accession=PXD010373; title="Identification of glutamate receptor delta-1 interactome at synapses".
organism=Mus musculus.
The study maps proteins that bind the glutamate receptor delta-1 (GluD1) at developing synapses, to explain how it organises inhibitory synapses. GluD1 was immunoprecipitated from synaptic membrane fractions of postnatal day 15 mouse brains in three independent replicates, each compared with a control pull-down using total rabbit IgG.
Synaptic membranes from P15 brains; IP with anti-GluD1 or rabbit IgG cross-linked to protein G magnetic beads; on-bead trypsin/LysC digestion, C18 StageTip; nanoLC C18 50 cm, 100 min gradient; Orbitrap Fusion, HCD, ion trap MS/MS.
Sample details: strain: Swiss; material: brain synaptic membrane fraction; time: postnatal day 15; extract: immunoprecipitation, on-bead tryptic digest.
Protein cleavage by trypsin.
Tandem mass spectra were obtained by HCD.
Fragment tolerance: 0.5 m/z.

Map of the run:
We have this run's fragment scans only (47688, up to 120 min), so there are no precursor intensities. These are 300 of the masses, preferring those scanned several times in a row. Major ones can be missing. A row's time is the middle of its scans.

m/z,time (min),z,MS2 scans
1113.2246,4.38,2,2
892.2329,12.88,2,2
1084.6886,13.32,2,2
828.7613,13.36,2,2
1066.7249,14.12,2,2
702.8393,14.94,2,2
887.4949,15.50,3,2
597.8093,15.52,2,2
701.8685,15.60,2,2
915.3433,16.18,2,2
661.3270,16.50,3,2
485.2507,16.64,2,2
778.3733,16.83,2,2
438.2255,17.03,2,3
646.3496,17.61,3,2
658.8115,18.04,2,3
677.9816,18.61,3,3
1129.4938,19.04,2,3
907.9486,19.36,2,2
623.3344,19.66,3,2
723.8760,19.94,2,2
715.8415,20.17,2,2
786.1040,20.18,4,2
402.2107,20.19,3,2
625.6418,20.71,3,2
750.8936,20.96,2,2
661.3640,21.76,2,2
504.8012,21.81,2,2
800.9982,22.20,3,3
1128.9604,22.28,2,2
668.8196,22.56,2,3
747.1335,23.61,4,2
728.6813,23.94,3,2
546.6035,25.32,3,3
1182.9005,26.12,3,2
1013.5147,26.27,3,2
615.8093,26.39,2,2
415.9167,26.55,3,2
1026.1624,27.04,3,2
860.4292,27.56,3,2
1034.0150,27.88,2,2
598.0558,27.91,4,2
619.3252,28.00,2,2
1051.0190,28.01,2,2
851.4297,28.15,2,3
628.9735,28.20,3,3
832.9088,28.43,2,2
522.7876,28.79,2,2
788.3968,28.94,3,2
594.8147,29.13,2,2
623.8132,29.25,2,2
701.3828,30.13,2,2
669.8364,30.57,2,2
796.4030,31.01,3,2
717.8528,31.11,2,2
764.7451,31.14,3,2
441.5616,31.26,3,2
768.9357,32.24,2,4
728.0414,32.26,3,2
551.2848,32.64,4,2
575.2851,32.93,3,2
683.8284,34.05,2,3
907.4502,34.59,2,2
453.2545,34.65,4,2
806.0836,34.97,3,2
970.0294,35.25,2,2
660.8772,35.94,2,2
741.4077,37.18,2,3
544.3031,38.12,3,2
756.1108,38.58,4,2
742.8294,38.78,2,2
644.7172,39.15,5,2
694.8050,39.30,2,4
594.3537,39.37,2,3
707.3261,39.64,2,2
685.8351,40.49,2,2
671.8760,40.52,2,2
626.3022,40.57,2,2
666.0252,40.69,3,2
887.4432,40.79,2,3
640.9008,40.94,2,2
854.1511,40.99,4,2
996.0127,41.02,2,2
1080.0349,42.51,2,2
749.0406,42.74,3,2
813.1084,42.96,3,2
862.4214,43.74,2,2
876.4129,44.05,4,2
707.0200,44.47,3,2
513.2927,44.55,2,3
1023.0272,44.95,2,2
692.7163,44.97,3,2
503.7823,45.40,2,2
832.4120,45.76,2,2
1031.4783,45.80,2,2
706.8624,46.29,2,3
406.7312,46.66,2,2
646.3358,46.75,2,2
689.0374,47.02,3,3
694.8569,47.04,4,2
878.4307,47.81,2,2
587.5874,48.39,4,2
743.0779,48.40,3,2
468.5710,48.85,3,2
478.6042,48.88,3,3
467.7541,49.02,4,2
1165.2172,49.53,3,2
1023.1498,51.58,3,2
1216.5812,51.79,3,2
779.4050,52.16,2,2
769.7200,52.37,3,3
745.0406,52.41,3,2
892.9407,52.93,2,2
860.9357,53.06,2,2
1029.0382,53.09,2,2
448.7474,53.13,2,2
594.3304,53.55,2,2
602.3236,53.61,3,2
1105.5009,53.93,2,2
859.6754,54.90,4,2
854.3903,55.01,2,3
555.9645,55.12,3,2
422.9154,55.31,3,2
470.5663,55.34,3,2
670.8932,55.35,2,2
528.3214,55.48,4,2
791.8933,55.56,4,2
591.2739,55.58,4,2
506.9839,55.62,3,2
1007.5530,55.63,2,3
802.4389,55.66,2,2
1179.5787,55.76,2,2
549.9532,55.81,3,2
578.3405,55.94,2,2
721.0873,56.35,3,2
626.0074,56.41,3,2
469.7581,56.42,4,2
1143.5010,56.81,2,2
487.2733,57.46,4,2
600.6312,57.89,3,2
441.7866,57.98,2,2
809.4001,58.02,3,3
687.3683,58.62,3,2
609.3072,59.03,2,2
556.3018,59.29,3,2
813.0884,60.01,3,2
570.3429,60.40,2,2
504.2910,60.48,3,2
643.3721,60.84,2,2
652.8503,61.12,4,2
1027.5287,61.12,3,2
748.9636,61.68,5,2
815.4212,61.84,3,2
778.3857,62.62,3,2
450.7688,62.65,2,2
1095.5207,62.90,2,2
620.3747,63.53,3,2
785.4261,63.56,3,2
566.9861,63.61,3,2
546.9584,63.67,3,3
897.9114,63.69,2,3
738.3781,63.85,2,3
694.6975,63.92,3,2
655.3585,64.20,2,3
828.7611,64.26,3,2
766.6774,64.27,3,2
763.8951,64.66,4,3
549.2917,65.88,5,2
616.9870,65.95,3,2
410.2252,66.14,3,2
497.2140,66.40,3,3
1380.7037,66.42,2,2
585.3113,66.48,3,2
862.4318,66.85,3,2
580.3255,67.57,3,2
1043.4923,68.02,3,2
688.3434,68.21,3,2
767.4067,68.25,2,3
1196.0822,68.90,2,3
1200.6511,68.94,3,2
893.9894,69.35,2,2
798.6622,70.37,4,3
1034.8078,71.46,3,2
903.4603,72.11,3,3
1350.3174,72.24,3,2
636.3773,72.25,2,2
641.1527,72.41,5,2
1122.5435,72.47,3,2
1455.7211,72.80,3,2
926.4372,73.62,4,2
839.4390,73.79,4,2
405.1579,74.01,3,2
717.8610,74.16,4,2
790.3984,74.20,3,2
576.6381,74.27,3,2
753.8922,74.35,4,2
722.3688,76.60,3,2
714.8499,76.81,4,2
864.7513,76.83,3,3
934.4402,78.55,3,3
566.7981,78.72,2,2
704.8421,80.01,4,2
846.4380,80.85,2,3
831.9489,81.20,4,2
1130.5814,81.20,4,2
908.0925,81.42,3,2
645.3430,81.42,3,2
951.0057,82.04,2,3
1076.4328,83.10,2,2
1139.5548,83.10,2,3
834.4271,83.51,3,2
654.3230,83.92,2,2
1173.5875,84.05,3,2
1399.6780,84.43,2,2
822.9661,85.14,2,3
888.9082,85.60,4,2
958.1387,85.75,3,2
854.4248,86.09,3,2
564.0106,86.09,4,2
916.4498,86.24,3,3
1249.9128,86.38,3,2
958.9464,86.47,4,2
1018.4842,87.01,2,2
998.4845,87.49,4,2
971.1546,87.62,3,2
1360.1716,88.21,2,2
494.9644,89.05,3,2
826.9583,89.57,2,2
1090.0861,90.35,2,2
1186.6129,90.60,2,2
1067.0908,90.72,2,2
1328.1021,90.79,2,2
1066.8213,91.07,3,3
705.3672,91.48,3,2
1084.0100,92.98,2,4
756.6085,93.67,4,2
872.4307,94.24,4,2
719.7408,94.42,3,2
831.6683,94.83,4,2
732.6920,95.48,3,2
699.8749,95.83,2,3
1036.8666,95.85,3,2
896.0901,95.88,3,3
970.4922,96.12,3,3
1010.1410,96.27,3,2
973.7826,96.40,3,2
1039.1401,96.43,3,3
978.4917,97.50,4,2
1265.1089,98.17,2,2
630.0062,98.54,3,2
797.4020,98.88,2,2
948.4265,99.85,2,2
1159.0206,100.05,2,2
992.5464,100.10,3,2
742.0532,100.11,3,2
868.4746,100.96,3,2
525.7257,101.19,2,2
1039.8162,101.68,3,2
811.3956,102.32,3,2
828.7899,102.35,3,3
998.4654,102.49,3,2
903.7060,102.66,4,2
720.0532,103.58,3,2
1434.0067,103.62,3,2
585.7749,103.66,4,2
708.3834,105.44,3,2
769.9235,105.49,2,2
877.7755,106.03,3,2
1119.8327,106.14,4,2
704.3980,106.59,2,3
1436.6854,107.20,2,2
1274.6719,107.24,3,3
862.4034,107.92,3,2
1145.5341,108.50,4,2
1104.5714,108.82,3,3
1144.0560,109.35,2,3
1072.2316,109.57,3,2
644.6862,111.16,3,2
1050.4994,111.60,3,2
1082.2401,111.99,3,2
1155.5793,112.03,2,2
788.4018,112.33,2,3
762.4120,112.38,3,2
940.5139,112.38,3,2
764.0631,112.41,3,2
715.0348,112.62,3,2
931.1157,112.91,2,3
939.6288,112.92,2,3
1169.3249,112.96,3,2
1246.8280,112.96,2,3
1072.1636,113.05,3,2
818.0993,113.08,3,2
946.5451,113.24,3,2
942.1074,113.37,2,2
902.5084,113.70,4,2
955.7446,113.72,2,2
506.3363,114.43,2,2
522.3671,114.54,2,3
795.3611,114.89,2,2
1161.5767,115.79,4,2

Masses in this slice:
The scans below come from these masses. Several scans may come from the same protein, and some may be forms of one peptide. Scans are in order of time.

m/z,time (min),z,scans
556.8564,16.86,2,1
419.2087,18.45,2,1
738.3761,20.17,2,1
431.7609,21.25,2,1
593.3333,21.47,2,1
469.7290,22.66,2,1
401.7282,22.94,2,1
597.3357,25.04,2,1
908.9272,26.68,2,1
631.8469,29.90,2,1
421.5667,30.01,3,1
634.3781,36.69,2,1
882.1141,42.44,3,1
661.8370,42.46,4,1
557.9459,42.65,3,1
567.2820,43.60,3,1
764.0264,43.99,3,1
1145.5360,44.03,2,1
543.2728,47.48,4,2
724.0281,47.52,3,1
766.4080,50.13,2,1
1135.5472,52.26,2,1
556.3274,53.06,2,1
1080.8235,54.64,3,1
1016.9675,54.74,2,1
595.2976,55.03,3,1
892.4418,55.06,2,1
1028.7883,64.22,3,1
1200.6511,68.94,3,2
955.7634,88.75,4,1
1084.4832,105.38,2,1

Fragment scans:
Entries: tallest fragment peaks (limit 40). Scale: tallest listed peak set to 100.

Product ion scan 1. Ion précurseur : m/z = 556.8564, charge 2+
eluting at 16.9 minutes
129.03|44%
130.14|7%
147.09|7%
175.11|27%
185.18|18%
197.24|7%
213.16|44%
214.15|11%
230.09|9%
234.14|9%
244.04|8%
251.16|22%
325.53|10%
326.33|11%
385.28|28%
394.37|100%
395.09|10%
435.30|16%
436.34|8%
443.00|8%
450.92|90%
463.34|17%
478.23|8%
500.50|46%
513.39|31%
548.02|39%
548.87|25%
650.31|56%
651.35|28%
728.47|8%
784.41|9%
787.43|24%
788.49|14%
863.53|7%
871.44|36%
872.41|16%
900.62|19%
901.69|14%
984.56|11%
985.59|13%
Top candidate: IVIHHKPLR
How sure: secure
Next best: none found
From: Rho guanine nucleotide exchange factor 26 (Arhgef26, D3YYY8)
Peak identities: 394.37 y(6)(2+); 450.92 y(7)(2+); 650.31 y(5); 500.50 y(8)(2+); 213.16 b(2); 548.02 precursor-H2O(2+); 513.39 y(4); 651.35 y(5) M+1; 385.28 y(3); 175.11 y(1); 787.43 y(6); 900.62 y(7); 185.18 a(2); 463.34 b(4); 435.30 a(4); 788.49 y(6) M+1; 326.33 b(3); 728.47 b(6)

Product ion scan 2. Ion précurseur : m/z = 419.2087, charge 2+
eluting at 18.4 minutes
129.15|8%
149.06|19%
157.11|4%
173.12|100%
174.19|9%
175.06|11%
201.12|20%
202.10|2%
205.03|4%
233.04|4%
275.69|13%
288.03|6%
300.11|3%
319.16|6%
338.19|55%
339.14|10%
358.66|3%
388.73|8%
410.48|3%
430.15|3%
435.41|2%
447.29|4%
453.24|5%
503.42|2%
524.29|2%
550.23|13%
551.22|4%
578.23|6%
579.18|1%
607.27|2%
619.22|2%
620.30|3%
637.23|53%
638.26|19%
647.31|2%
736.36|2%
Top candidate: TVSPDYR
How sure: secure
Next best: none found
From: Rho guanine nucleotide exchange factor 26 (Arhgef26, D3YYY8)
Peak identities: 173.12 a(2); 338.19 y(2); 637.23 y(5); 201.12 b(2); 638.26 y(5) M+1; 275.69 y(4)(2+); 550.23 y(4); 175.06 y(1); 288.03 b(3); 319.16 y(5)(2+); 453.24 y(3); 157.11 y(1)-H2O; 551.22 y(4) M+1; 620.30 y(5)-NH3; 619.22 y(5)-H2O; 736.36 y(6)

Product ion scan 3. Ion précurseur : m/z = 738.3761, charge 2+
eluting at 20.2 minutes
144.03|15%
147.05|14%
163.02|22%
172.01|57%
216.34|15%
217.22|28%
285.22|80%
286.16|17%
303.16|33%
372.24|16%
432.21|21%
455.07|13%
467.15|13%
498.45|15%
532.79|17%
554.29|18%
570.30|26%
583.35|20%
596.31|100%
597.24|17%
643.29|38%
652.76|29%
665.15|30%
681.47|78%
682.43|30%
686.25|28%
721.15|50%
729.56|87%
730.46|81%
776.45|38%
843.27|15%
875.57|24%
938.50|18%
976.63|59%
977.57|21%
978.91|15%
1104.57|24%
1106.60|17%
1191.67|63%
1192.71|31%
Top candidate: NGLSQTVSQEERK
How sure: secure
Next best: none found
From: Rho guanine nucleotide exchange factor 26 (Arhgef26, D3YYY8)
Peak identities: 596.31 y(10)(2+); 729.56 precursor-H2O(2+); 285.22 b(3); 681.47 y(12)(2+); 1191.67 y(10); 976.63 y(8); 172.01 b(2); 776.45 y(6); 303.16 y(2); 1192.71 y(10) M+1; 652.76 y(11)(2+); 875.57 y(7); 1104.57 y(9); 432.21 y(3); 977.57 y(8) M+1; 583.35 b(6)-H2O; 372.24 b(4); 144.03 a(2); 147.05 y(1)

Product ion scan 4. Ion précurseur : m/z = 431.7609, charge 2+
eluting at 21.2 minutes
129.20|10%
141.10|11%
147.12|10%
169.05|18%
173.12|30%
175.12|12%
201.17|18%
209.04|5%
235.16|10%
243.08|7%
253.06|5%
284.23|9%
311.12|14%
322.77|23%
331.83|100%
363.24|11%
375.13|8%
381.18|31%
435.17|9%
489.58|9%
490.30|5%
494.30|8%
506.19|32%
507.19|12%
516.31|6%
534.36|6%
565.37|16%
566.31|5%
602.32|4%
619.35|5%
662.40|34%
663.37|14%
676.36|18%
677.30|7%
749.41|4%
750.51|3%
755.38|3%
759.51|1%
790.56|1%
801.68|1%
Top candidate: LSPALPHK
How sure: secure
Next best: none found
From: Rho guanine nucleotide exchange factor 26 (Arhgef26, D3YYY8)
Peak identities: 331.83 y(6)(2+); 662.40 y(6); 381.18 y(3); 173.12 a(2); 201.17 b(2); 565.37 y(5); 663.37 y(6) M+1; 363.24 y(3)-H2O; 147.12 y(1); 129.20 y(1)-H2O; 284.23 y(2); 494.30 y(4); 375.13 y(7)(2+); 566.31 y(5) M+1; 749.41 y(7)

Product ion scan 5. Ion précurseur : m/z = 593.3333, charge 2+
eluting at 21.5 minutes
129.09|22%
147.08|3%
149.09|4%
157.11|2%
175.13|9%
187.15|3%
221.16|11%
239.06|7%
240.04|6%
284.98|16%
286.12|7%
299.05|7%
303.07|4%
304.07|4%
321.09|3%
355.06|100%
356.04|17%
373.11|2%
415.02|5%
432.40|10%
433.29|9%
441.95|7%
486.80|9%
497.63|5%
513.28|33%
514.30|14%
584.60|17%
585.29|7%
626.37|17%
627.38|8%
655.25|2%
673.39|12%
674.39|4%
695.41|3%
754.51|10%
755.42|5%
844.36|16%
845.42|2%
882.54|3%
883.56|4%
Top candidate: SSEQKLPLQR
How sure: secure
Next best: none found
From: Rho guanine nucleotide exchange factor 26 (Arhgef26, D3YYY8)
Peak identities: 513.28 y(4); 626.37 y(5); 584.60 precursor-H2O(2+); 514.30 y(4) M+1; 673.39 b(6); 754.51 y(6); 175.13 b(2) or y(1); 627.38 y(5) M+1; 441.95 y(7)(2+); 415.02 b(4)-NH3; 755.42 y(6) M+1; 304.07 b(3); 674.39 b(6) M+1; 303.07 y(2); 883.56 b(8); 882.54 y(7); 147.08 a(2); 655.25 b(6)-H2O

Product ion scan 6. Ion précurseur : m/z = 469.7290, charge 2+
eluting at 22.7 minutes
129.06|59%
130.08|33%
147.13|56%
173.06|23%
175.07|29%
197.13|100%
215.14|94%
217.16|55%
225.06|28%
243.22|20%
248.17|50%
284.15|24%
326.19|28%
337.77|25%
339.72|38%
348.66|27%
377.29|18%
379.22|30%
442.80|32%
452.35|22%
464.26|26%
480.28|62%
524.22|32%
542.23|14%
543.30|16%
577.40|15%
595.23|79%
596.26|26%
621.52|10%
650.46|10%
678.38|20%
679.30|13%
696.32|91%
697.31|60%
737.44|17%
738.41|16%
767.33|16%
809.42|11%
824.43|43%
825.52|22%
Top candidate: ELTDTMTK
How sure: secure
Next best: none found
From: Rho guanine nucleotide exchange factor 26 (Arhgef26, D3YYY8)
Peak identities: 215.14 a(2); 696.32 y(6); 595.23 y(5); 480.28 y(4); 129.06 y(1)-H2O; 147.13 y(1); 248.17 y(2); 379.22 y(3); 326.19 b(3)-H2O; 225.06 b(2)-H2O; 348.66 y(6)(2+); 596.26 y(5) M+1; 243.22 b(2); 542.23 b(5)-H2O; 809.42 y(7)

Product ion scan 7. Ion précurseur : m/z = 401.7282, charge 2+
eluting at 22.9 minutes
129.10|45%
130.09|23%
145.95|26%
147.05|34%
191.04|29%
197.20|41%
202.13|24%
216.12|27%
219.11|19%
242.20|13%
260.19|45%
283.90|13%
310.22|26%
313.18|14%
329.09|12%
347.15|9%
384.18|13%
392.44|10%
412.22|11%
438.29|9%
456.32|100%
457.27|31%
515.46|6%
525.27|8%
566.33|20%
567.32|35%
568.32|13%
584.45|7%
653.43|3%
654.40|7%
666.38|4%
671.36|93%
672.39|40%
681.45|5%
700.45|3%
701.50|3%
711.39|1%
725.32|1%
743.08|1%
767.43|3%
Top candidate: MSQPVLK
How sure: secure
Next best: none found
From: Rho guanine nucleotide exchange factor 26 (Arhgef26, D3YYY8)
Peak identities: 456.32 y(4); 671.36 y(6); 260.19 y(2); 129.10 y(1)-H2O; 672.39 y(6) M+1; 567.32 y(5)-NH3; 147.05 y(1); 457.27 y(4) M+1; 191.04 a(2); 566.33 y(5)-H2O; 219.11 b(2); 242.20 y(2)-H2O; 568.32 y(5)-NH3 M+1; 329.09 b(3)-H2O; 347.15 b(3); 438.29 y(4)-H2O; 525.27 b(5)-H2O; 654.40 y(6)-NH3; 584.45 y(5); 653.43 y(6)-H2O

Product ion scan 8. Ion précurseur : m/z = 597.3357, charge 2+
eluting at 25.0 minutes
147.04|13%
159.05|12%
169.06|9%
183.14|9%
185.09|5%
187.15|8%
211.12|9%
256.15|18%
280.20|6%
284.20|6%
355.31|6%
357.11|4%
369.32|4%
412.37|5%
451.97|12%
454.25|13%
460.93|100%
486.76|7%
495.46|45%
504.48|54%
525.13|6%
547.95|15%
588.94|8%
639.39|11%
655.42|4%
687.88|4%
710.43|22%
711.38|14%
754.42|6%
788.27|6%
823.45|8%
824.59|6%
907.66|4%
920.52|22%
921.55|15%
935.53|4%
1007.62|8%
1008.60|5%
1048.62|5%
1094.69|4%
Top candidate: VSSPIANGLAHK
How sure: secure
Next best: none found
From: Rho guanine nucleotide exchange factor 26 (Arhgef26, D3YYY8)
Peak identities: 460.93 y(9)(2+); 504.48 y(10)(2+); 495.46 y(10)-H2O(2+); 710.43 y(7); 920.52 y(9); 256.15 b(3)-H2O; 547.95 y(11)(2+); 921.55 y(9) M+1; 147.04 y(1); 159.05 a(2); 639.39 y(6); 169.06 b(2)-H2O; 187.15 b(2); 823.45 y(8); 1007.62 y(10); 355.31 y(3); 284.20 y(2); 412.37 y(8)(2+); 1008.60 y(10) M+1; 1094.69 y(11)

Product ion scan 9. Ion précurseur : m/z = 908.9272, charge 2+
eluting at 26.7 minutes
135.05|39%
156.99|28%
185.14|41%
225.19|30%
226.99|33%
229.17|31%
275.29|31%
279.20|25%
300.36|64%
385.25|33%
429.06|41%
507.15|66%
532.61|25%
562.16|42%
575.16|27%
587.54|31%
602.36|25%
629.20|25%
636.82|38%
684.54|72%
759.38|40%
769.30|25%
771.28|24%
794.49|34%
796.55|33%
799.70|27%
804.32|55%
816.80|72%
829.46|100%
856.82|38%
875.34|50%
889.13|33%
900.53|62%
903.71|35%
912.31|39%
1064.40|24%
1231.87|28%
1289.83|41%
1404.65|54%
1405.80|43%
Top candidate: ALDIDSDEEPEAKEQK
How sure: probable
Next best: none found
From: Rho guanine nucleotide exchange factor 26 (Arhgef26, D3YYY8)
Peak identities: 829.46 y(7); 816.80 y(14)(2+); 1404.65 y(12); 1405.80 y(12) M+1; 185.14 b(2); 759.38 y(13)(2+); 385.25 a(4); 275.29 y(2); 156.99 a(2)

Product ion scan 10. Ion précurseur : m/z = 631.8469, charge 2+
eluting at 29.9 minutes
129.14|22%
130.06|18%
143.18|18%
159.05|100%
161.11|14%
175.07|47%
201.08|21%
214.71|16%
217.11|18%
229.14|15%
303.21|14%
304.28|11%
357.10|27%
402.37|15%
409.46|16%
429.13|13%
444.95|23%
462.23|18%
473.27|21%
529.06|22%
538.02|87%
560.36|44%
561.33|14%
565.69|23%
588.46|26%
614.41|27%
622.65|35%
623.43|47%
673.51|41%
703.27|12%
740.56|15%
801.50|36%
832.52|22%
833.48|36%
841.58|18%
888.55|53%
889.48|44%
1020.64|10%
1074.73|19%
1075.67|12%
Top candidate: STWSQLSAVKR
How sure: secure
Next best: none found
From: Rho guanine nucleotide exchange factor 26 (Arhgef26, D3YYY8)
Peak identities: 159.05 imm W; 538.02 y(9)(2+); 888.55 y(8); 175.07 y(1); 560.36 y(5); 673.51 y(6); 801.50 y(7); 622.65 precursor-H2O(2+); 357.10 b(3)-H2O; 588.46 y(10)(2+); 444.95 y(8)(2+); 473.27 y(4); 1074.73 y(9); 462.23 b(4); 402.37 y(3); 161.11 a(2); 561.33 y(5) M+1; 303.21 y(2); 1075.67 y(9) M+1; 703.27 b(6)

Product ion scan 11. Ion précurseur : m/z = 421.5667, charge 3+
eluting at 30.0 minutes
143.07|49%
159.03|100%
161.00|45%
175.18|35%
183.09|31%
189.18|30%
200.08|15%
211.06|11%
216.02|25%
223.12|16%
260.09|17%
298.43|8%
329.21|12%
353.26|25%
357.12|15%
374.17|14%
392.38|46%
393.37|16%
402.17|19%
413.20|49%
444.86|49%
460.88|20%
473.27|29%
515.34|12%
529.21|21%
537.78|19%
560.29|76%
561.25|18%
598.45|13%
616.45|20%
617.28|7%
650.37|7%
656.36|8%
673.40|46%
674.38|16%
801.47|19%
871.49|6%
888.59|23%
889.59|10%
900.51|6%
The same neutral mass as scan 10, at another charge and at about the same time. The peaks in common include scan 10's y(3), y(4), y(5), y(6), y(7), y(8), y(8)(2+) and y(9)(2+).
Top candidate: STWSQLSAVKR
How sure: secure
Next best: none found
From: Rho guanine nucleotide exchange factor 26 (Arhgef26, D3YYY8)
Peak identities: 159.03 imm W; 560.29 y(5); 444.86 y(8)(2+); 673.40 y(6); 161.00 a(2); 175.18 y(1); 189.18 b(2); 473.27 y(4); 888.59 y(8); 537.78 y(9)(2+); 402.17 y(3); 801.47 y(7); 561.25 y(5) M+1; 674.38 y(6) M+1; 357.12 b(3)-H2O; 889.59 y(8) M+1; 656.36 y(6)-NH3; 871.49 y(8)-NH3

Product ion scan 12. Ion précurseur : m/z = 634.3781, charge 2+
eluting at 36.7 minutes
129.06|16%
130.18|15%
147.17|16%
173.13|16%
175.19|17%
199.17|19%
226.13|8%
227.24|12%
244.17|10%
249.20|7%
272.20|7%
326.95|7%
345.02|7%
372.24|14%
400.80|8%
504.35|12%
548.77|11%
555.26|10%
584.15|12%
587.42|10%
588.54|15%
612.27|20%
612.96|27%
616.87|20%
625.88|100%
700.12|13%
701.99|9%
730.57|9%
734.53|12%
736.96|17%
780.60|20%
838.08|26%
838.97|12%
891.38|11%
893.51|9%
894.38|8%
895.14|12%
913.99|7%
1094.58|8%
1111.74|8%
Top candidate: RSTPPLQLLSR
How sure: secure
Next best: none found
From: Rho guanine nucleotide exchange factor 26 (Arhgef26, D3YYY8)
Peak identities: 780.60 b(7); 175.19 y(1); 129.06 a(1); 227.24 b(2)-NH3; 244.17 b(2); 893.51 b(8); 1111.74 y(10); 1094.58 y(10)-NH3; 226.13 b(2)-H2O; 326.95 b(6)(2+)

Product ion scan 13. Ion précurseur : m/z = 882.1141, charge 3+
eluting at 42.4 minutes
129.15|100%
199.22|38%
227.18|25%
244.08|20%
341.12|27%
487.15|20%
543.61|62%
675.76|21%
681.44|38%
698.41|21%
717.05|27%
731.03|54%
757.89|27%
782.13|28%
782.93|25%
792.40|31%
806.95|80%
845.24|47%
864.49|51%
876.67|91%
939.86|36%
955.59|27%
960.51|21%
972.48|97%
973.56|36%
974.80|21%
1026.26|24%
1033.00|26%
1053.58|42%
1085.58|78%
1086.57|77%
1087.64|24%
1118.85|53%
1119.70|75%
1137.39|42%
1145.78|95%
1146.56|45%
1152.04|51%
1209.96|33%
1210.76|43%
Top candidate: ILKGQGTFDGEENAVLYQNYKEK
How sure: probable
Next best: none found
From: Rho guanine nucleotide exchange factor 26 (Arhgef26, D3YYY8)
Peak identities: 129.15 y(1)-H2O; 972.48 y(7); 1145.78 y(20)(2+); 806.95 y(21)(3+); 1085.58 y(8); 543.61 y(13)(3+) or y(8)(2+); 731.03 b(14)(2+); 199.22 a(2); 681.44 y(5); 973.56 y(7) M+1; 1209.96 y(21)(2+); 792.40 y(6)-NH3; 227.18 b(2); 960.51 b(9); 698.41 b(7); 487.15 y(7)(2+)

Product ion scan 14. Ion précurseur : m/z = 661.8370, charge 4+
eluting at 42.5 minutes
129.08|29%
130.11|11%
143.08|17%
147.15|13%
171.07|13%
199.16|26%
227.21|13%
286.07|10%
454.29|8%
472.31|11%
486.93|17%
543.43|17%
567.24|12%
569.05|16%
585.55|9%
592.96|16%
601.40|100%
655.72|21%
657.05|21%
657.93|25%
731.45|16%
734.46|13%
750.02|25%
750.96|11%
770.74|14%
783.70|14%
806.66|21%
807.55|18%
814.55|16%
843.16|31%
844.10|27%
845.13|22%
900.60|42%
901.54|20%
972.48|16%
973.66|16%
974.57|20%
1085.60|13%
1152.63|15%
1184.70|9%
The same neutral mass as scan 13, in a different charge state and at about the same time. The peaks in common include scan 13's b(2), y(7), y(7)(2+) and y(8).
Top candidate: ILKGQGTFDGEENAVLYQNYKEK
How sure: secure
Next best: none found
From: Rho guanine nucleotide exchange factor 26 (Arhgef26, D3YYY8)
Peak identities: 900.60 y(15)(2+); 843.16 y(14)(2+); 129.08 y(1)-H2O; 199.16 a(2); 750.02 y(12)(2+); 543.43 y(8)(2+) or y(13)(3+); 486.93 y(7)(2+); 814.55 y(13)(2+); 592.96 y(9)(2+); 972.48 y(7); 147.15 y(1); 1085.60 y(8); 227.21 b(2); 567.24 y(4); 1184.70 y(9)

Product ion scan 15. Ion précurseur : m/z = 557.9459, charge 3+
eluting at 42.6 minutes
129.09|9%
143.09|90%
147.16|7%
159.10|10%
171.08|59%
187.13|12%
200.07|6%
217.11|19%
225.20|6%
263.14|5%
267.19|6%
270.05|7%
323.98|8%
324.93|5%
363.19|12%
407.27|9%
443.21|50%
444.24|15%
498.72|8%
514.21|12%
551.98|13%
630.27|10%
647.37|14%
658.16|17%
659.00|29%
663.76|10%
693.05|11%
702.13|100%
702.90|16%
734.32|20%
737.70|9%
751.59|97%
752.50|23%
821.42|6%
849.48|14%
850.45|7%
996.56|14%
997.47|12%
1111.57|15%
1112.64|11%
Top candidate: AVVSGFDFDSPTSSKK
How sure: secure
Next best: none found
From: Rho guanine nucleotide exchange factor 26 (Arhgef26, D3YYY8)
Peak identities: 702.13 y(13)(2+); 751.59 y(14)(2+); 143.09 a(2); 171.08 b(2); 734.32 y(7); 1111.57 y(10); 849.48 y(8); 647.37 y(6); 996.56 y(9); 551.98 precursor-H2O(3+); 693.05 y(13)-H2O(2+); 1112.64 y(10) M+1; 630.27 y(11)(2+) or y(6)-NH3; 129.09 y(1)-H2O; 498.72 y(9)(2+); 147.16 y(1); 850.45 y(8) M+1; 270.05 b(3); 225.20 y(4)(2+)

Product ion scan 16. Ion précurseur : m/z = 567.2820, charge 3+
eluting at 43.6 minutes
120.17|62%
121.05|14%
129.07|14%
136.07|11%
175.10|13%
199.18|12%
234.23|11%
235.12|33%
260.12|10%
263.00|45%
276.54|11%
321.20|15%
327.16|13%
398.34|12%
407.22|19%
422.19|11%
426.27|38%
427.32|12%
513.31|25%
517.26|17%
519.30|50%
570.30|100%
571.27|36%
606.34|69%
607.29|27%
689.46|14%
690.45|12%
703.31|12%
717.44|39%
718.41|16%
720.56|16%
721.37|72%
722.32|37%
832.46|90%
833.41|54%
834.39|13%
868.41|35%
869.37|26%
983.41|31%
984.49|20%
Top candidate: RAVVSGFDFDSPTSSK
How sure: secure
Next best: none found
From: Rho guanine nucleotide exchange factor 26 (Arhgef26, D3YYY8)
Peak identities: 570.30 b(6); 832.46 b(8); 721.37 y(7); 606.34 y(6); 120.17 imm F; 833.41 b(8) M+1; 519.30 y(5); 717.44 b(7); 426.27 b(4); 722.32 y(7) M+1; 571.27 b(6) M+1; 868.41 y(8); 983.41 y(9); 607.29 y(6) M+1; 513.31 b(5); 984.49 y(9) M+1; 718.41 b(7) M+1; 321.20 y(3); 129.07 a(1) or y(1)-H2O; 689.46 a(7); 327.16 b(3); 427.32 b(4) M+1; 398.34 a(4); 703.31 y(7)-H2O; 422.19 y(4); 234.23 y(2); 260.12 y(5)(2+)

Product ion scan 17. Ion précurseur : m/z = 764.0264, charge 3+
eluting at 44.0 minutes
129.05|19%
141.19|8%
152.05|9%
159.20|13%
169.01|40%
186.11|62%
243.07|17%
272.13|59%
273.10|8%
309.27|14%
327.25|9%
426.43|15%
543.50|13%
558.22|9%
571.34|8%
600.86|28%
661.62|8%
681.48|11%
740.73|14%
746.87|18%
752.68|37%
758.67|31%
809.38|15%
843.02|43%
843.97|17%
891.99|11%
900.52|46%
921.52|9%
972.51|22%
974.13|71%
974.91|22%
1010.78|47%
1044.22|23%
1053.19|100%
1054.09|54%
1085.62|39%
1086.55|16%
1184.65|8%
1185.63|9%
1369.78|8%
Against scan 14, the neutral mass is about 354.26 Da lighter. Shared peaks include that scan's y(7), y(8), y(9), y(14)(2+) and y(15)(2+).
Top candidate: GQGTFDGEENAVLYQNYKEK
How sure: secure
Next best: none found
From: Rho guanine nucleotide exchange factor 26 (Arhgef26, D3YYY8)
Peak identities: 1053.19 y(18)(2+); 974.13 y(16)(2+); 186.11 b(2); 900.52 y(15)(2+); 843.02 y(14)(2+); 169.01 b(2)-NH3; 1085.62 y(8); 600.86 y(15)(3+); 1044.22 y(18)-H2O(2+); 972.51 y(7); 129.05 y(1)-H2O; 243.07 b(3); 1086.55 y(8) M+1; 809.38 y(6); 543.50 y(8)(2+) or y(13)(3+); 681.48 y(5); 921.52 b(9); 1184.65 y(9); 1369.78 y(11)

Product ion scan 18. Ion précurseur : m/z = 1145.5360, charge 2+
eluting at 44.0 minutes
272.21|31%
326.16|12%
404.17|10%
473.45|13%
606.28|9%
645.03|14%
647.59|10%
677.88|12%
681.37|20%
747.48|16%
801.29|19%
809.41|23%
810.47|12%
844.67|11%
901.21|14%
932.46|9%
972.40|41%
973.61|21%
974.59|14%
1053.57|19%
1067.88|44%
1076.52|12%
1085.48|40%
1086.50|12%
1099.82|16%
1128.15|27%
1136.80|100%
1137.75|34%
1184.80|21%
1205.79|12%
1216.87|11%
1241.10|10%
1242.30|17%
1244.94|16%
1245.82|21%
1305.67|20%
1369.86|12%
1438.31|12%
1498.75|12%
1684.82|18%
The same neutral mass as scan 17, in a different charge state and at about the same time. Recurring here: scan 17's y(5), y(6), y(7), y(8), y(9) and y(11).
Top candidate: GQGTFDGEENAVLYQNYKEK
How sure: secure
Next best: none found
From: Rho guanine nucleotide exchange factor 26 (Arhgef26, D3YYY8)
Peak identities: 1136.80 precursor-H2O(2+); 972.40 y(7); 1085.48 y(8); 809.41 y(6); 1184.80 y(9); 681.37 y(5); 1684.82 y(14); 1369.86 y(11); 810.47 y(6) M+1; 1498.75 y(12); 1086.50 y(8) M+1; 326.16 b(4)-H2O; 404.17 y(3); 606.28 b(6)

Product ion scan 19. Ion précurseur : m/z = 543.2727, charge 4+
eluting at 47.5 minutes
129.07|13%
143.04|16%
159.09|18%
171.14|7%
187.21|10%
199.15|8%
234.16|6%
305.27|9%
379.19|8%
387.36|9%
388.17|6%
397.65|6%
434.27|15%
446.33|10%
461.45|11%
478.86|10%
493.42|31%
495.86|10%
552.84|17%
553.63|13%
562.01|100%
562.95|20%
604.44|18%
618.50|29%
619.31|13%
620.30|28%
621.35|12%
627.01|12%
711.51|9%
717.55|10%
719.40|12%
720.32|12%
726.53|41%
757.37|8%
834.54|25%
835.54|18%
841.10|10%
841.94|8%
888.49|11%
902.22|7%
Top candidate: TERHHLFSNITDVWEASK
How sure: secure
Next best: none found
From: Rho guanine nucleotide exchange factor 26 (Arhgef26, D3YYY8)
Peak identities: 562.01 b(9)(2+); 726.53 b(12)(2+); 618.50 b(10)(2+); 620.30 y(5); 834.54 y(7); 159.09 imm W; 552.84 b(9)-H2O(2+); 434.27 y(4); 129.07 y(1)-H2O; 621.35 y(5) M+1; 719.40 y(6); 461.45 b(7)(2+); 717.55 b(12)-H2O(2+); 387.36 b(3); 305.27 y(3); 757.37 b(6)-NH3; 234.16 y(2)

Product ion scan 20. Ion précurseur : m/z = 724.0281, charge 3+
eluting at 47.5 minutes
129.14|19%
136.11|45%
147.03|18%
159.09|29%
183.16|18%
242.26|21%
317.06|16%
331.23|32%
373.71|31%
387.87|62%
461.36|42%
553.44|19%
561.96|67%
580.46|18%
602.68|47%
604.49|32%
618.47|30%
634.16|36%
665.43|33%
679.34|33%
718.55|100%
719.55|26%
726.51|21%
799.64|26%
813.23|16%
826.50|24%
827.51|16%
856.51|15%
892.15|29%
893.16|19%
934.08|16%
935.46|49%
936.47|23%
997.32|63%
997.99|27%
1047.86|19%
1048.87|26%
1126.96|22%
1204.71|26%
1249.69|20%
Same neutral mass as scan 19, in a different charge state and at about the same time. Recurring here: scan 19's b(7)(2+), b(9)(2+), b(10)(2+) and b(12)(2+).
Top candidate: TERHHLFSNITDVWEASK
How sure: probable
Next best: none found
From: Rho guanine nucleotide exchange factor 26 (Arhgef26, D3YYY8)
Peak identities: 561.96 b(9)(2+); 387.87 b(6)(2+); 935.46 y(8); 461.36 b(7)(2+); 331.23 b(5)(2+); 618.47 b(10)(2+); 159.09 imm W; 1048.87 y(9); 936.47 y(8) M+1; 726.51 b(12)(2+); 1249.69 y(11); 129.14 y(1)-H2O; 147.03 y(1)

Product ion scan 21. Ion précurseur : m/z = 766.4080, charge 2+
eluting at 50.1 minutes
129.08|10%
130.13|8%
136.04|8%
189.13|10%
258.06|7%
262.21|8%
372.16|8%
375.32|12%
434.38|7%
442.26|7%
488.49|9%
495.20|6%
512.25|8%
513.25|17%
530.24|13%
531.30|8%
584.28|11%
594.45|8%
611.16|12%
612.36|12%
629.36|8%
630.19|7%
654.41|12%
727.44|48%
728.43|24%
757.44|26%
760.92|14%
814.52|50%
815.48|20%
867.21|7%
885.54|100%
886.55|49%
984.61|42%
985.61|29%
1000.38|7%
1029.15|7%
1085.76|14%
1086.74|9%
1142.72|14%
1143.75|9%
Top candidate: STSNGTVASPAALLSR
How sure: secure
Next best: none found
From: Rho guanine nucleotide exchange factor 26 (Arhgef26, D3YYY8)
Peak identities: 885.54 y(9); 814.52 y(8); 886.55 y(9) M+1; 727.44 y(7); 984.61 y(10); 985.61 y(10) M+1; 757.44 precursor-H2O(2+); 728.43 y(7) M+1; 815.48 y(8) M+1; 1085.76 y(11); 1142.72 y(12); 530.24 b(6)-H2O; 612.36 y(6)-H2O; 375.32 y(3); 189.13 b(2); 1086.74 y(11) M+1; 488.49 y(4); 1143.75 y(12) M+1; 629.36 b(7)-H2O; 372.16 b(4)-H2O; 262.21 y(2); 258.06 b(3)-H2O; 434.38 y(9)-H2O(2+)

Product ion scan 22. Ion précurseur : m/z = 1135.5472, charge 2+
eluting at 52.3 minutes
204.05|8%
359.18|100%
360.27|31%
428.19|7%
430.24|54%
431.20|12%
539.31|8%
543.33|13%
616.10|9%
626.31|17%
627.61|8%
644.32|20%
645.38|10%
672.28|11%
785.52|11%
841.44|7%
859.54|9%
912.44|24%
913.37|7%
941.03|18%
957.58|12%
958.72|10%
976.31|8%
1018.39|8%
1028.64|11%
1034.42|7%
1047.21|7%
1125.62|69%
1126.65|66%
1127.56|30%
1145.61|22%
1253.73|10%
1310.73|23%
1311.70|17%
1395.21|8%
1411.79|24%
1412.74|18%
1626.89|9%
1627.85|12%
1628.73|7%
Top candidate: TDSSGPVSQTGQPAGDLELAPSR
How sure: secure
Next best: none found
From: Rho guanine nucleotide exchange factor 26 (Arhgef26, D3YYY8)
Peak identities: 359.18 y(3); 1125.62 y(11); 430.24 y(4) or b(5)-H2O; 360.27 y(3) M+1; 912.44 y(18)(2+); 1411.79 y(14); 1310.73 y(13); 1145.61 b(12); 644.32 b(7); 1412.74 y(14) M+1; 626.31 b(7)-H2O; 1311.70 y(13) M+1; 543.33 y(5); 957.58 y(9); 785.52 y(7); 672.28 y(6); 1028.64 y(10); 645.38 b(7) M+1; 1253.73 y(12); 1626.89 y(16); 859.54 b(9); 627.61 y(12)(2+); 841.44 b(9)-H2O

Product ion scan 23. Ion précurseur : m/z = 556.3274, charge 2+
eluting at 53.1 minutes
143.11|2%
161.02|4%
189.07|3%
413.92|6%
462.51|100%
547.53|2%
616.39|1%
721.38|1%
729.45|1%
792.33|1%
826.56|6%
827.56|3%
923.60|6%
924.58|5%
Top candidate: STPPLQLLSR
How sure: probable
Next best: none found
From: Rho guanine nucleotide exchange factor 26 (Arhgef26, D3YYY8)
Peak identities: 462.51 y(8)(2+); 826.56 y(7); 923.60 y(8); 413.92 y(7)(2+); 161.02 a(2); 189.07 b(2); 827.56 y(7) M+1; 547.53 precursor-H2O(2+); 729.45 y(6); 616.39 y(5)

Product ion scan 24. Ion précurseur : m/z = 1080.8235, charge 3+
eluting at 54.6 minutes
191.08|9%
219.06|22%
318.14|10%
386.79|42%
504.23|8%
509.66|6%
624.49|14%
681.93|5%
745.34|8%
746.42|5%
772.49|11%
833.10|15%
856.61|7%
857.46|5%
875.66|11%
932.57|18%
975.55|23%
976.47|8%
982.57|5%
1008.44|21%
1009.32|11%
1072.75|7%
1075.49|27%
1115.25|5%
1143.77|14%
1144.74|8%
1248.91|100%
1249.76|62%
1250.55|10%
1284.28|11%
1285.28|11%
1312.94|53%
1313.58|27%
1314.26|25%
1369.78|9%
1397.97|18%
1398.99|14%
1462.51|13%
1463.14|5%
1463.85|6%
Top candidate: SMVEGLGAPLGHEGEEGEVDNDMDSPGSLRR
How sure: probable
Next best: none found
From: Rho guanine nucleotide exchange factor 26 (Arhgef26, D3YYY8)
Peak identities: 1248.91 y(23)(2+); 1312.94 y(25)(2+); 386.79 y(7)(2+); 975.55 y(28)(3+); 219.06 b(2); 1008.44 y(29)(3+); 1397.97 y(27)(2+); 833.10 y(23)(3+); 624.49 y(11)(2+); 1143.77 y(21)(2+); 1462.51 y(28)(2+); 772.49 y(7); 1284.28 y(24)(2+); 875.66 y(25)(3+); 318.14 b(3); 191.08 a(2); 745.34 b(8); 504.23 b(5); 856.61 y(24)(3+); 509.66 y(9)(2+); 1115.25 y(20)(2+); 681.93 y(12)(2+)

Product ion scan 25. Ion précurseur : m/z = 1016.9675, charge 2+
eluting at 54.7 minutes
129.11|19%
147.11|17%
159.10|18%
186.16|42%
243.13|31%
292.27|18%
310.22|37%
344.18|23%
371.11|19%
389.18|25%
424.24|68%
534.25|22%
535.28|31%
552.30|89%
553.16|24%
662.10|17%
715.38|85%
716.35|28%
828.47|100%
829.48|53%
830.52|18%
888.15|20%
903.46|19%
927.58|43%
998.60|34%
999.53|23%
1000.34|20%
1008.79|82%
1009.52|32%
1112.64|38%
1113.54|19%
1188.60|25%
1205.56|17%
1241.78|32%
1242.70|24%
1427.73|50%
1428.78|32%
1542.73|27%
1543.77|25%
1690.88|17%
Relative to scan 17, this peptide measures about 257.14 Da lighter. Shared peaks include that scan's b(2) and b(3). Moved by the same mass: scan 17's y(5) to 424.24 (y(3) here), y(6) to 552.30 (y(4) here), y(7) to 715.38 (y(5) here), y(8) to 828.47 (y(6) here), y(9) to 927.58 (y(7) here).
Top candidate: GQGTFDGEENAVLYQNYK
How sure: secure
Next best: none found
From: Rho guanine nucleotide exchange factor 26 (Arhgef26, D3YYY8)
Peak identities: 828.47 y(6); 552.30 y(4); 715.38 y(5); 424.24 y(3); 829.48 y(6) M+1; 1427.73 y(12); 927.58 y(7); 186.16 b(2); 1112.64 y(9); 310.22 y(2); 998.60 y(8); 1428.78 y(12) M+1; 1241.78 y(10); 243.13 b(3); 535.28 y(4)-NH3; 716.35 y(5) M+1; 1542.73 y(13); 1543.77 y(13) M+1; 1188.60 b(12)-NH3; 553.16 y(4) M+1; 1242.70 y(10) M+1; 999.53 y(8) M+1; 344.18 b(4); 534.25 y(4)-H2O; 903.46 b(9)-H2O; 129.11 y(1)-H2O; 1113.54 y(9) M+1; 292.27 y(2)-H2O; 1205.56 b(12); 147.11 y(1)

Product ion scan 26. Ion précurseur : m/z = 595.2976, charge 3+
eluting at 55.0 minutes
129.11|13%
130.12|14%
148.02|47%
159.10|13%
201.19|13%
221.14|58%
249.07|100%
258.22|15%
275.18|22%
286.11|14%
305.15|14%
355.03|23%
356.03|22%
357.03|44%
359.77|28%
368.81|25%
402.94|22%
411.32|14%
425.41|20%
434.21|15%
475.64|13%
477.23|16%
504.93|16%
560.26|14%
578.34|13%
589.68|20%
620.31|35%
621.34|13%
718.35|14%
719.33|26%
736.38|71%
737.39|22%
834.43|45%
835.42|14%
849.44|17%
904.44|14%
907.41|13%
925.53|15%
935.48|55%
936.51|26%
Against scan 19, this peptide measures about 386.19 Da lighter. Recurring here: that scan's y(3), y(4), y(5) and y(7). Shifted by that mass, divided by the ion's charge: that scan's b(9)(2+) to 368.81 (b(6)(2+) here), b(10)(2+) to 425.41 (b(7)(2+) here).
Top candidate: HHLFSNITDVWEASK
How sure: secure
Next best: none found
From: Rho guanine nucleotide exchange factor 26 (Arhgef26, D3YYY8)
Peak identities: 736.38 b(6); 935.48 y(8); 834.43 y(7); 620.31 y(5); 936.51 y(8) M+1; 719.33 y(6) or b(6)-NH3; 368.81 b(6)(2+); 737.39 b(6) M+1; 275.18 b(2); 589.68 precursor-H2O(3+); 425.41 b(7)(2+); 849.44 b(7); 434.21 y(4); 305.15 y(3); 835.42 y(7) M+1; 718.35 b(6)-H2O; 130.12 y(1)-NH3; 159.10 imm W; 475.64 b(8)(2+); 129.11 y(1)-H2O; 621.34 y(5) M+1

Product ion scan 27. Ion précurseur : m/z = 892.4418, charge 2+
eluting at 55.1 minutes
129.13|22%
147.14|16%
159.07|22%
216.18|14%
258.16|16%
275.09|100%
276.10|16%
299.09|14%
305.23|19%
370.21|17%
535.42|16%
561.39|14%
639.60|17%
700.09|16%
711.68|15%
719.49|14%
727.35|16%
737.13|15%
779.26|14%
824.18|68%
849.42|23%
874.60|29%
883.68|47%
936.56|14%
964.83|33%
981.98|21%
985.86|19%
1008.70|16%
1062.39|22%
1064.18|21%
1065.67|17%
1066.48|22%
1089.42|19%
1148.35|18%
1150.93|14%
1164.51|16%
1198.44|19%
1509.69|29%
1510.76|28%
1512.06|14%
Same neutral mass as scan 26, at another charge and at about the same time. Recurring here: scan 26's b(2), b(7) and y(3).
Top candidate: HHLFSNITDVWEASK
How sure: secure
Next best: none found
From: Rho guanine nucleotide exchange factor 26 (Arhgef26, D3YYY8)
Peak identities: 275.09 b(2); 824.18 y(14)(2+); 883.68 precursor-H2O(2+); 1509.69 y(13); 1510.76 y(13) M+1; 849.42 b(7); 129.13 y(1)-H2O; 159.07 imm W; 305.23 y(3); 370.21 b(3)-H2O; 1164.51 b(10); 147.14 y(1); 535.42 b(4); 216.18 y(2)-H2O; 719.49 y(6)

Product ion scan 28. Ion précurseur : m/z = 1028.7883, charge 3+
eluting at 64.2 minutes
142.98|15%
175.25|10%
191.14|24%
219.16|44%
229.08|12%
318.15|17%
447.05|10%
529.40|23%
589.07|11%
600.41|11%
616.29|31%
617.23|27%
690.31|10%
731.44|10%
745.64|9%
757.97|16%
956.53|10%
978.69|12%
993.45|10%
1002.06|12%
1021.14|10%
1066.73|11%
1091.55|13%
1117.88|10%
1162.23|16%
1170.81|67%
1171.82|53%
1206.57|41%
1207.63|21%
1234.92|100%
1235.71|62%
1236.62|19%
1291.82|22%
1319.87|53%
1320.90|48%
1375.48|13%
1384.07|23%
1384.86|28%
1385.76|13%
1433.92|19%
Against scan 24, this peptide measures about 156.11 Da lighter. Shared peaks include that scan's b(2) and b(3). Shifted by that mass, divided by the ion's charge: that scan's y(7) to 616.29 (y(6) here), y(23)(2+) to 1170.81 (y(22)(2+) here), y(27)(2+) to 1319.87 (y(26)(2+) here), y(28)(2+) to 1384.07 (y(27)(2+) here), y(29)(3+) to 956.53 (y(28)(3+) here).
Top candidate: SMVEGLGAPLGHEGEEGEVDNDMDSPGSLR
How sure: probable
Next best: none found
From: Rho guanine nucleotide exchange factor 26 (Arhgef26, D3YYY8)
Peak identities: 1234.92 y(24)(2+) or b(24)(2+); 1170.81 y(22)(2+); 1319.87 y(26)(2+); 219.16 b(2); 1206.57 y(11); 616.29 y(6); 191.14 a(2); 1384.07 y(27)(2+); 529.40 y(5); 1207.63 y(11) M+1; 1433.92 y(28)(2+); 318.15 b(3); 1091.55 y(10); 956.53 y(28)(3+); 731.44 y(7); 175.25 y(1)

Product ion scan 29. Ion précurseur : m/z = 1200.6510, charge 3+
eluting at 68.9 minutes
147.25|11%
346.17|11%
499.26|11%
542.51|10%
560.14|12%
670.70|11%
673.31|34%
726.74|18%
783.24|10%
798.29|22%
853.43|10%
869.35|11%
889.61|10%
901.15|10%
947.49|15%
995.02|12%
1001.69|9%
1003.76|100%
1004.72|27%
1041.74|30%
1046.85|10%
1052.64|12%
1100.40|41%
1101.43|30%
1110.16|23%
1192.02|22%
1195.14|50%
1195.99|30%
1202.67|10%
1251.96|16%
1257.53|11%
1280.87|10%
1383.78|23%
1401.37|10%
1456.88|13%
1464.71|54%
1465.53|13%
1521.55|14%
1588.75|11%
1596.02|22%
Top candidate: SSEQKLPLQRLPSQGNELPNPSVVLSTNSPAALK
How sure: probable
Next best: none found
From: Rho guanine nucleotide exchange factor 26 (Arhgef26, D3YYY8)
Peak identities: 1003.76 b(18)(2+); 1464.71 b(13) or y(28)(2+); 1100.40 y(11); 673.31 b(6); 1101.43 y(11) M+1; 1383.78 y(14); 1192.02 b(22)-H2O(2+); 947.49 b(17)(2+); 560.14 b(5); 147.25 y(1); 499.26 y(5); 783.24 y(8)-H2O; 1280.87 b(11); 1001.69 y(10)

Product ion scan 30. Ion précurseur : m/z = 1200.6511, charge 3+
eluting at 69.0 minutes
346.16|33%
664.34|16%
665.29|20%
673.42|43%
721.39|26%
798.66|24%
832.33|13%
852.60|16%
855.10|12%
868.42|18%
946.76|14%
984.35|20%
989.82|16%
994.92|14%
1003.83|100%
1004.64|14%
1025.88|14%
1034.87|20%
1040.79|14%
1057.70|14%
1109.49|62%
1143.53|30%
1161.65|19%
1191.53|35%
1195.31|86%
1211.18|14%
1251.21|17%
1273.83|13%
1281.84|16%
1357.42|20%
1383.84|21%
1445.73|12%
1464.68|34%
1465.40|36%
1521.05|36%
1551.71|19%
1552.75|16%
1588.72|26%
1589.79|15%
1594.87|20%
The same precursor as scan 29 and at about the same time. The peaks in common include scan 29's b(6), b(18)(2+) and y(14).
Top candidate: SSEQKLPLQRLPSQGNELPNPSVVLSTNSPAALK
How sure: uncertain
Next best: none found
From: Rho guanine nucleotide exchange factor 26 (Arhgef26, D3YYY8), if the peptide is right
Peak identities: 1003.83 b(18)(2+); 1109.49 b(20)(2+); 673.42 b(6); 1521.05 y(29)(2+); 1464.68 y(28)(2+) or b(13); 1383.84 y(14); 1034.87 b(29)(3+); 1594.87 y(16); 1551.71 b(29)(2+)

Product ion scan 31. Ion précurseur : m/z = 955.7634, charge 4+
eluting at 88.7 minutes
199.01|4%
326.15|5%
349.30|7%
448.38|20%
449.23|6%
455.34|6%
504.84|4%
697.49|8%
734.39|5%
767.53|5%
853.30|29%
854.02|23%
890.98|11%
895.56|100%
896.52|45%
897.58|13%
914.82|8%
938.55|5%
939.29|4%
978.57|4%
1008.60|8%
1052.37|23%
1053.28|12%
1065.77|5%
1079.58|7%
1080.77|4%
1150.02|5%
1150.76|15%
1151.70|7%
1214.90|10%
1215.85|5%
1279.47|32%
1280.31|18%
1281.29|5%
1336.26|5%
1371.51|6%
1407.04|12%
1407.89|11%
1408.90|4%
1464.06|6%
Top candidate: SKPRPQSYQSPSGLLITDFPVEELAALPTPQTPVR
How sure: probable
Next best: none found
From: Rho guanine nucleotide exchange factor 26 (Arhgef26, D3YYY8)
Peak identities: 895.56 y(8); 896.52 y(8) M+1; 1279.47 b(23)(2+); 853.30 b(23)(3+); 1052.37 b(19)(2+); 448.38 y(8)(2+); 1150.76 y(11); 1407.04 b(26)(2+); 890.98 b(24)(3+); 1214.90 b(22)(2+); 914.82 b(25)(3+); 1008.60 y(9); 697.49 y(6); 1079.58 y(10); 1151.70 y(11) M+1; 349.30 y(6)(2+); 455.34 y(4)-NH3; 1371.51 b(25)(2+); 1080.77 y(10) M+1; 978.57 b(18)(2+); 504.84 y(9)(2+)

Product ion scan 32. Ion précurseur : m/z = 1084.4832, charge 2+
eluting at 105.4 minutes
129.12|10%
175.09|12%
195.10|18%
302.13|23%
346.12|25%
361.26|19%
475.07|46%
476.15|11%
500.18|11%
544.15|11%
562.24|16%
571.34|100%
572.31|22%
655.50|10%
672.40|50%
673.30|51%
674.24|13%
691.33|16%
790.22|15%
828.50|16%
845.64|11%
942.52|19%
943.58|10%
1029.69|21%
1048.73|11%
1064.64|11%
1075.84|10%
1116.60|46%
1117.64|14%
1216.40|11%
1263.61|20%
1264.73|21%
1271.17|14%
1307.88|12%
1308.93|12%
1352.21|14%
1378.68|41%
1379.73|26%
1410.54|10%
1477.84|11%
Top candidate: (+42.01)-MDGESEVDFSSNGVTPLWR
How sure: secure
Next best: none found
From: Rho guanine nucleotide exchange factor 26 (Arhgef26, D3YYY8)
Peak identities: 571.34 y(4); 673.30 b(6)-H2O; 672.40 y(5); 1116.60 y(10); 475.07 b(4); 1378.68 y(12); 1379.73 y(12) M+1; 346.12 b(3); 572.31 y(4) M+1; 1029.69 y(9); 1263.61 y(11); 942.52 y(8); 361.26 y(2); 828.50 y(7); 691.33 b(6); 562.24 b(5); 790.22 b(7); 1117.64 y(10) M+1; 674.24 b(6)-H2O M+1; 175.09 y(1); 544.15 b(5)-H2O; 1477.84 y(13); 476.15 b(4) M+1; 943.58 y(8) M+1

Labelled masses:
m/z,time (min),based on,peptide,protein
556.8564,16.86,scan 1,IVIHHKPLR,Arhgef26
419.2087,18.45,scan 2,TVSPDYR,Arhgef26
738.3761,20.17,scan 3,NGLSQTVSQEERK,Arhgef26
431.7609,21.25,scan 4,LSPALPHK,Arhgef26
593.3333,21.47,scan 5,SSEQKLPLQR,Arhgef26
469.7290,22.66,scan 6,ELTDTMTK,Arhgef26
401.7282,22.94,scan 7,MSQPVLK,Arhgef26
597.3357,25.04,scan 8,VSSPIANGLAHK,Arhgef26
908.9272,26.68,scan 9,ALDIDSDEEPEAKEQK,Arhgef26
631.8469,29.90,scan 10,STWSQLSAVKR,Arhgef26
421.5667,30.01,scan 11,STWSQLSAVKR,Arhgef26
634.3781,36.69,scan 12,RSTPPLQLLSR,Arhgef26
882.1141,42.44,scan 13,ILKGQGTFDGEENAVLYQNYKEK,Arhgef26
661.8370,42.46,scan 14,ILKGQGTFDGEENAVLYQNYKEK,Arhgef26
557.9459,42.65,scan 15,AVVSGFDFDSPTSSKK,Arhgef26
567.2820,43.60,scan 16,RAVVSGFDFDSPTSSK,Arhgef26
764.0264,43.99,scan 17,GQGTFDGEENAVLYQNYKEK,Arhgef26
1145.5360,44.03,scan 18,GQGTFDGEENAVLYQNYKEK,Arhgef26
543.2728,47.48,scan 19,TERHHLFSNITDVWEASK,Arhgef26
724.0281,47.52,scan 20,TERHHLFSNITDVWEASK,Arhgef26
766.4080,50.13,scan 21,STSNGTVASPAALLSR,Arhgef26
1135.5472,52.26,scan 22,TDSSGPVSQTGQPAGDLELAPSR,Arhgef26
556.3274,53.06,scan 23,STPPLQLLSR,Arhgef26
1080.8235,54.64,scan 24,SMVEGLGAPLGHEGEEGEVDNDMDSPGSLRR,Arhgef26
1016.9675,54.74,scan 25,GQGTFDGEENAVLYQNYK,Arhgef26
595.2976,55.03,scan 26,HHLFSNITDVWEASK,Arhgef26
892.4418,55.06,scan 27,HHLFSNITDVWEASK,Arhgef26
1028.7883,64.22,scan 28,SMVEGLGAPLGHEGEEGEVDNDMDSPGSLR,Arhgef26
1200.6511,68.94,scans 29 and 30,SSEQKLPLQRLPSQGNELPNPSVVLSTNSPAALK,Arhgef26
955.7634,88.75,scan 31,SKPRPQSYQSPSGLLITDFPVEELAALPTPQTPVR,Arhgef26
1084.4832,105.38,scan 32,(+42.01)-MDGESEVDFSSNGVTPLWR,Arhgef26

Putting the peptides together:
- Scans 1, 2, 3, 4, 5, 6, 7, 8, 9, 10, 11, 12, 13, 14, 15, 16, 17, 18, 19, 20, 21, 22, 23, 24, 25, 26, 27, 28, 29, 31 and 32: 26 peptides of Rho guanine nucleotide exchange factor 26 (Arhgef26, D3YYY8). These scans cover residues 1-19, 21-66, 95-101, 126-141, 166-242, 278-308, 317-333, 337-343, 362-400, 405-437 and 468-493 of its 869 residues. Scan 30 may belong here too.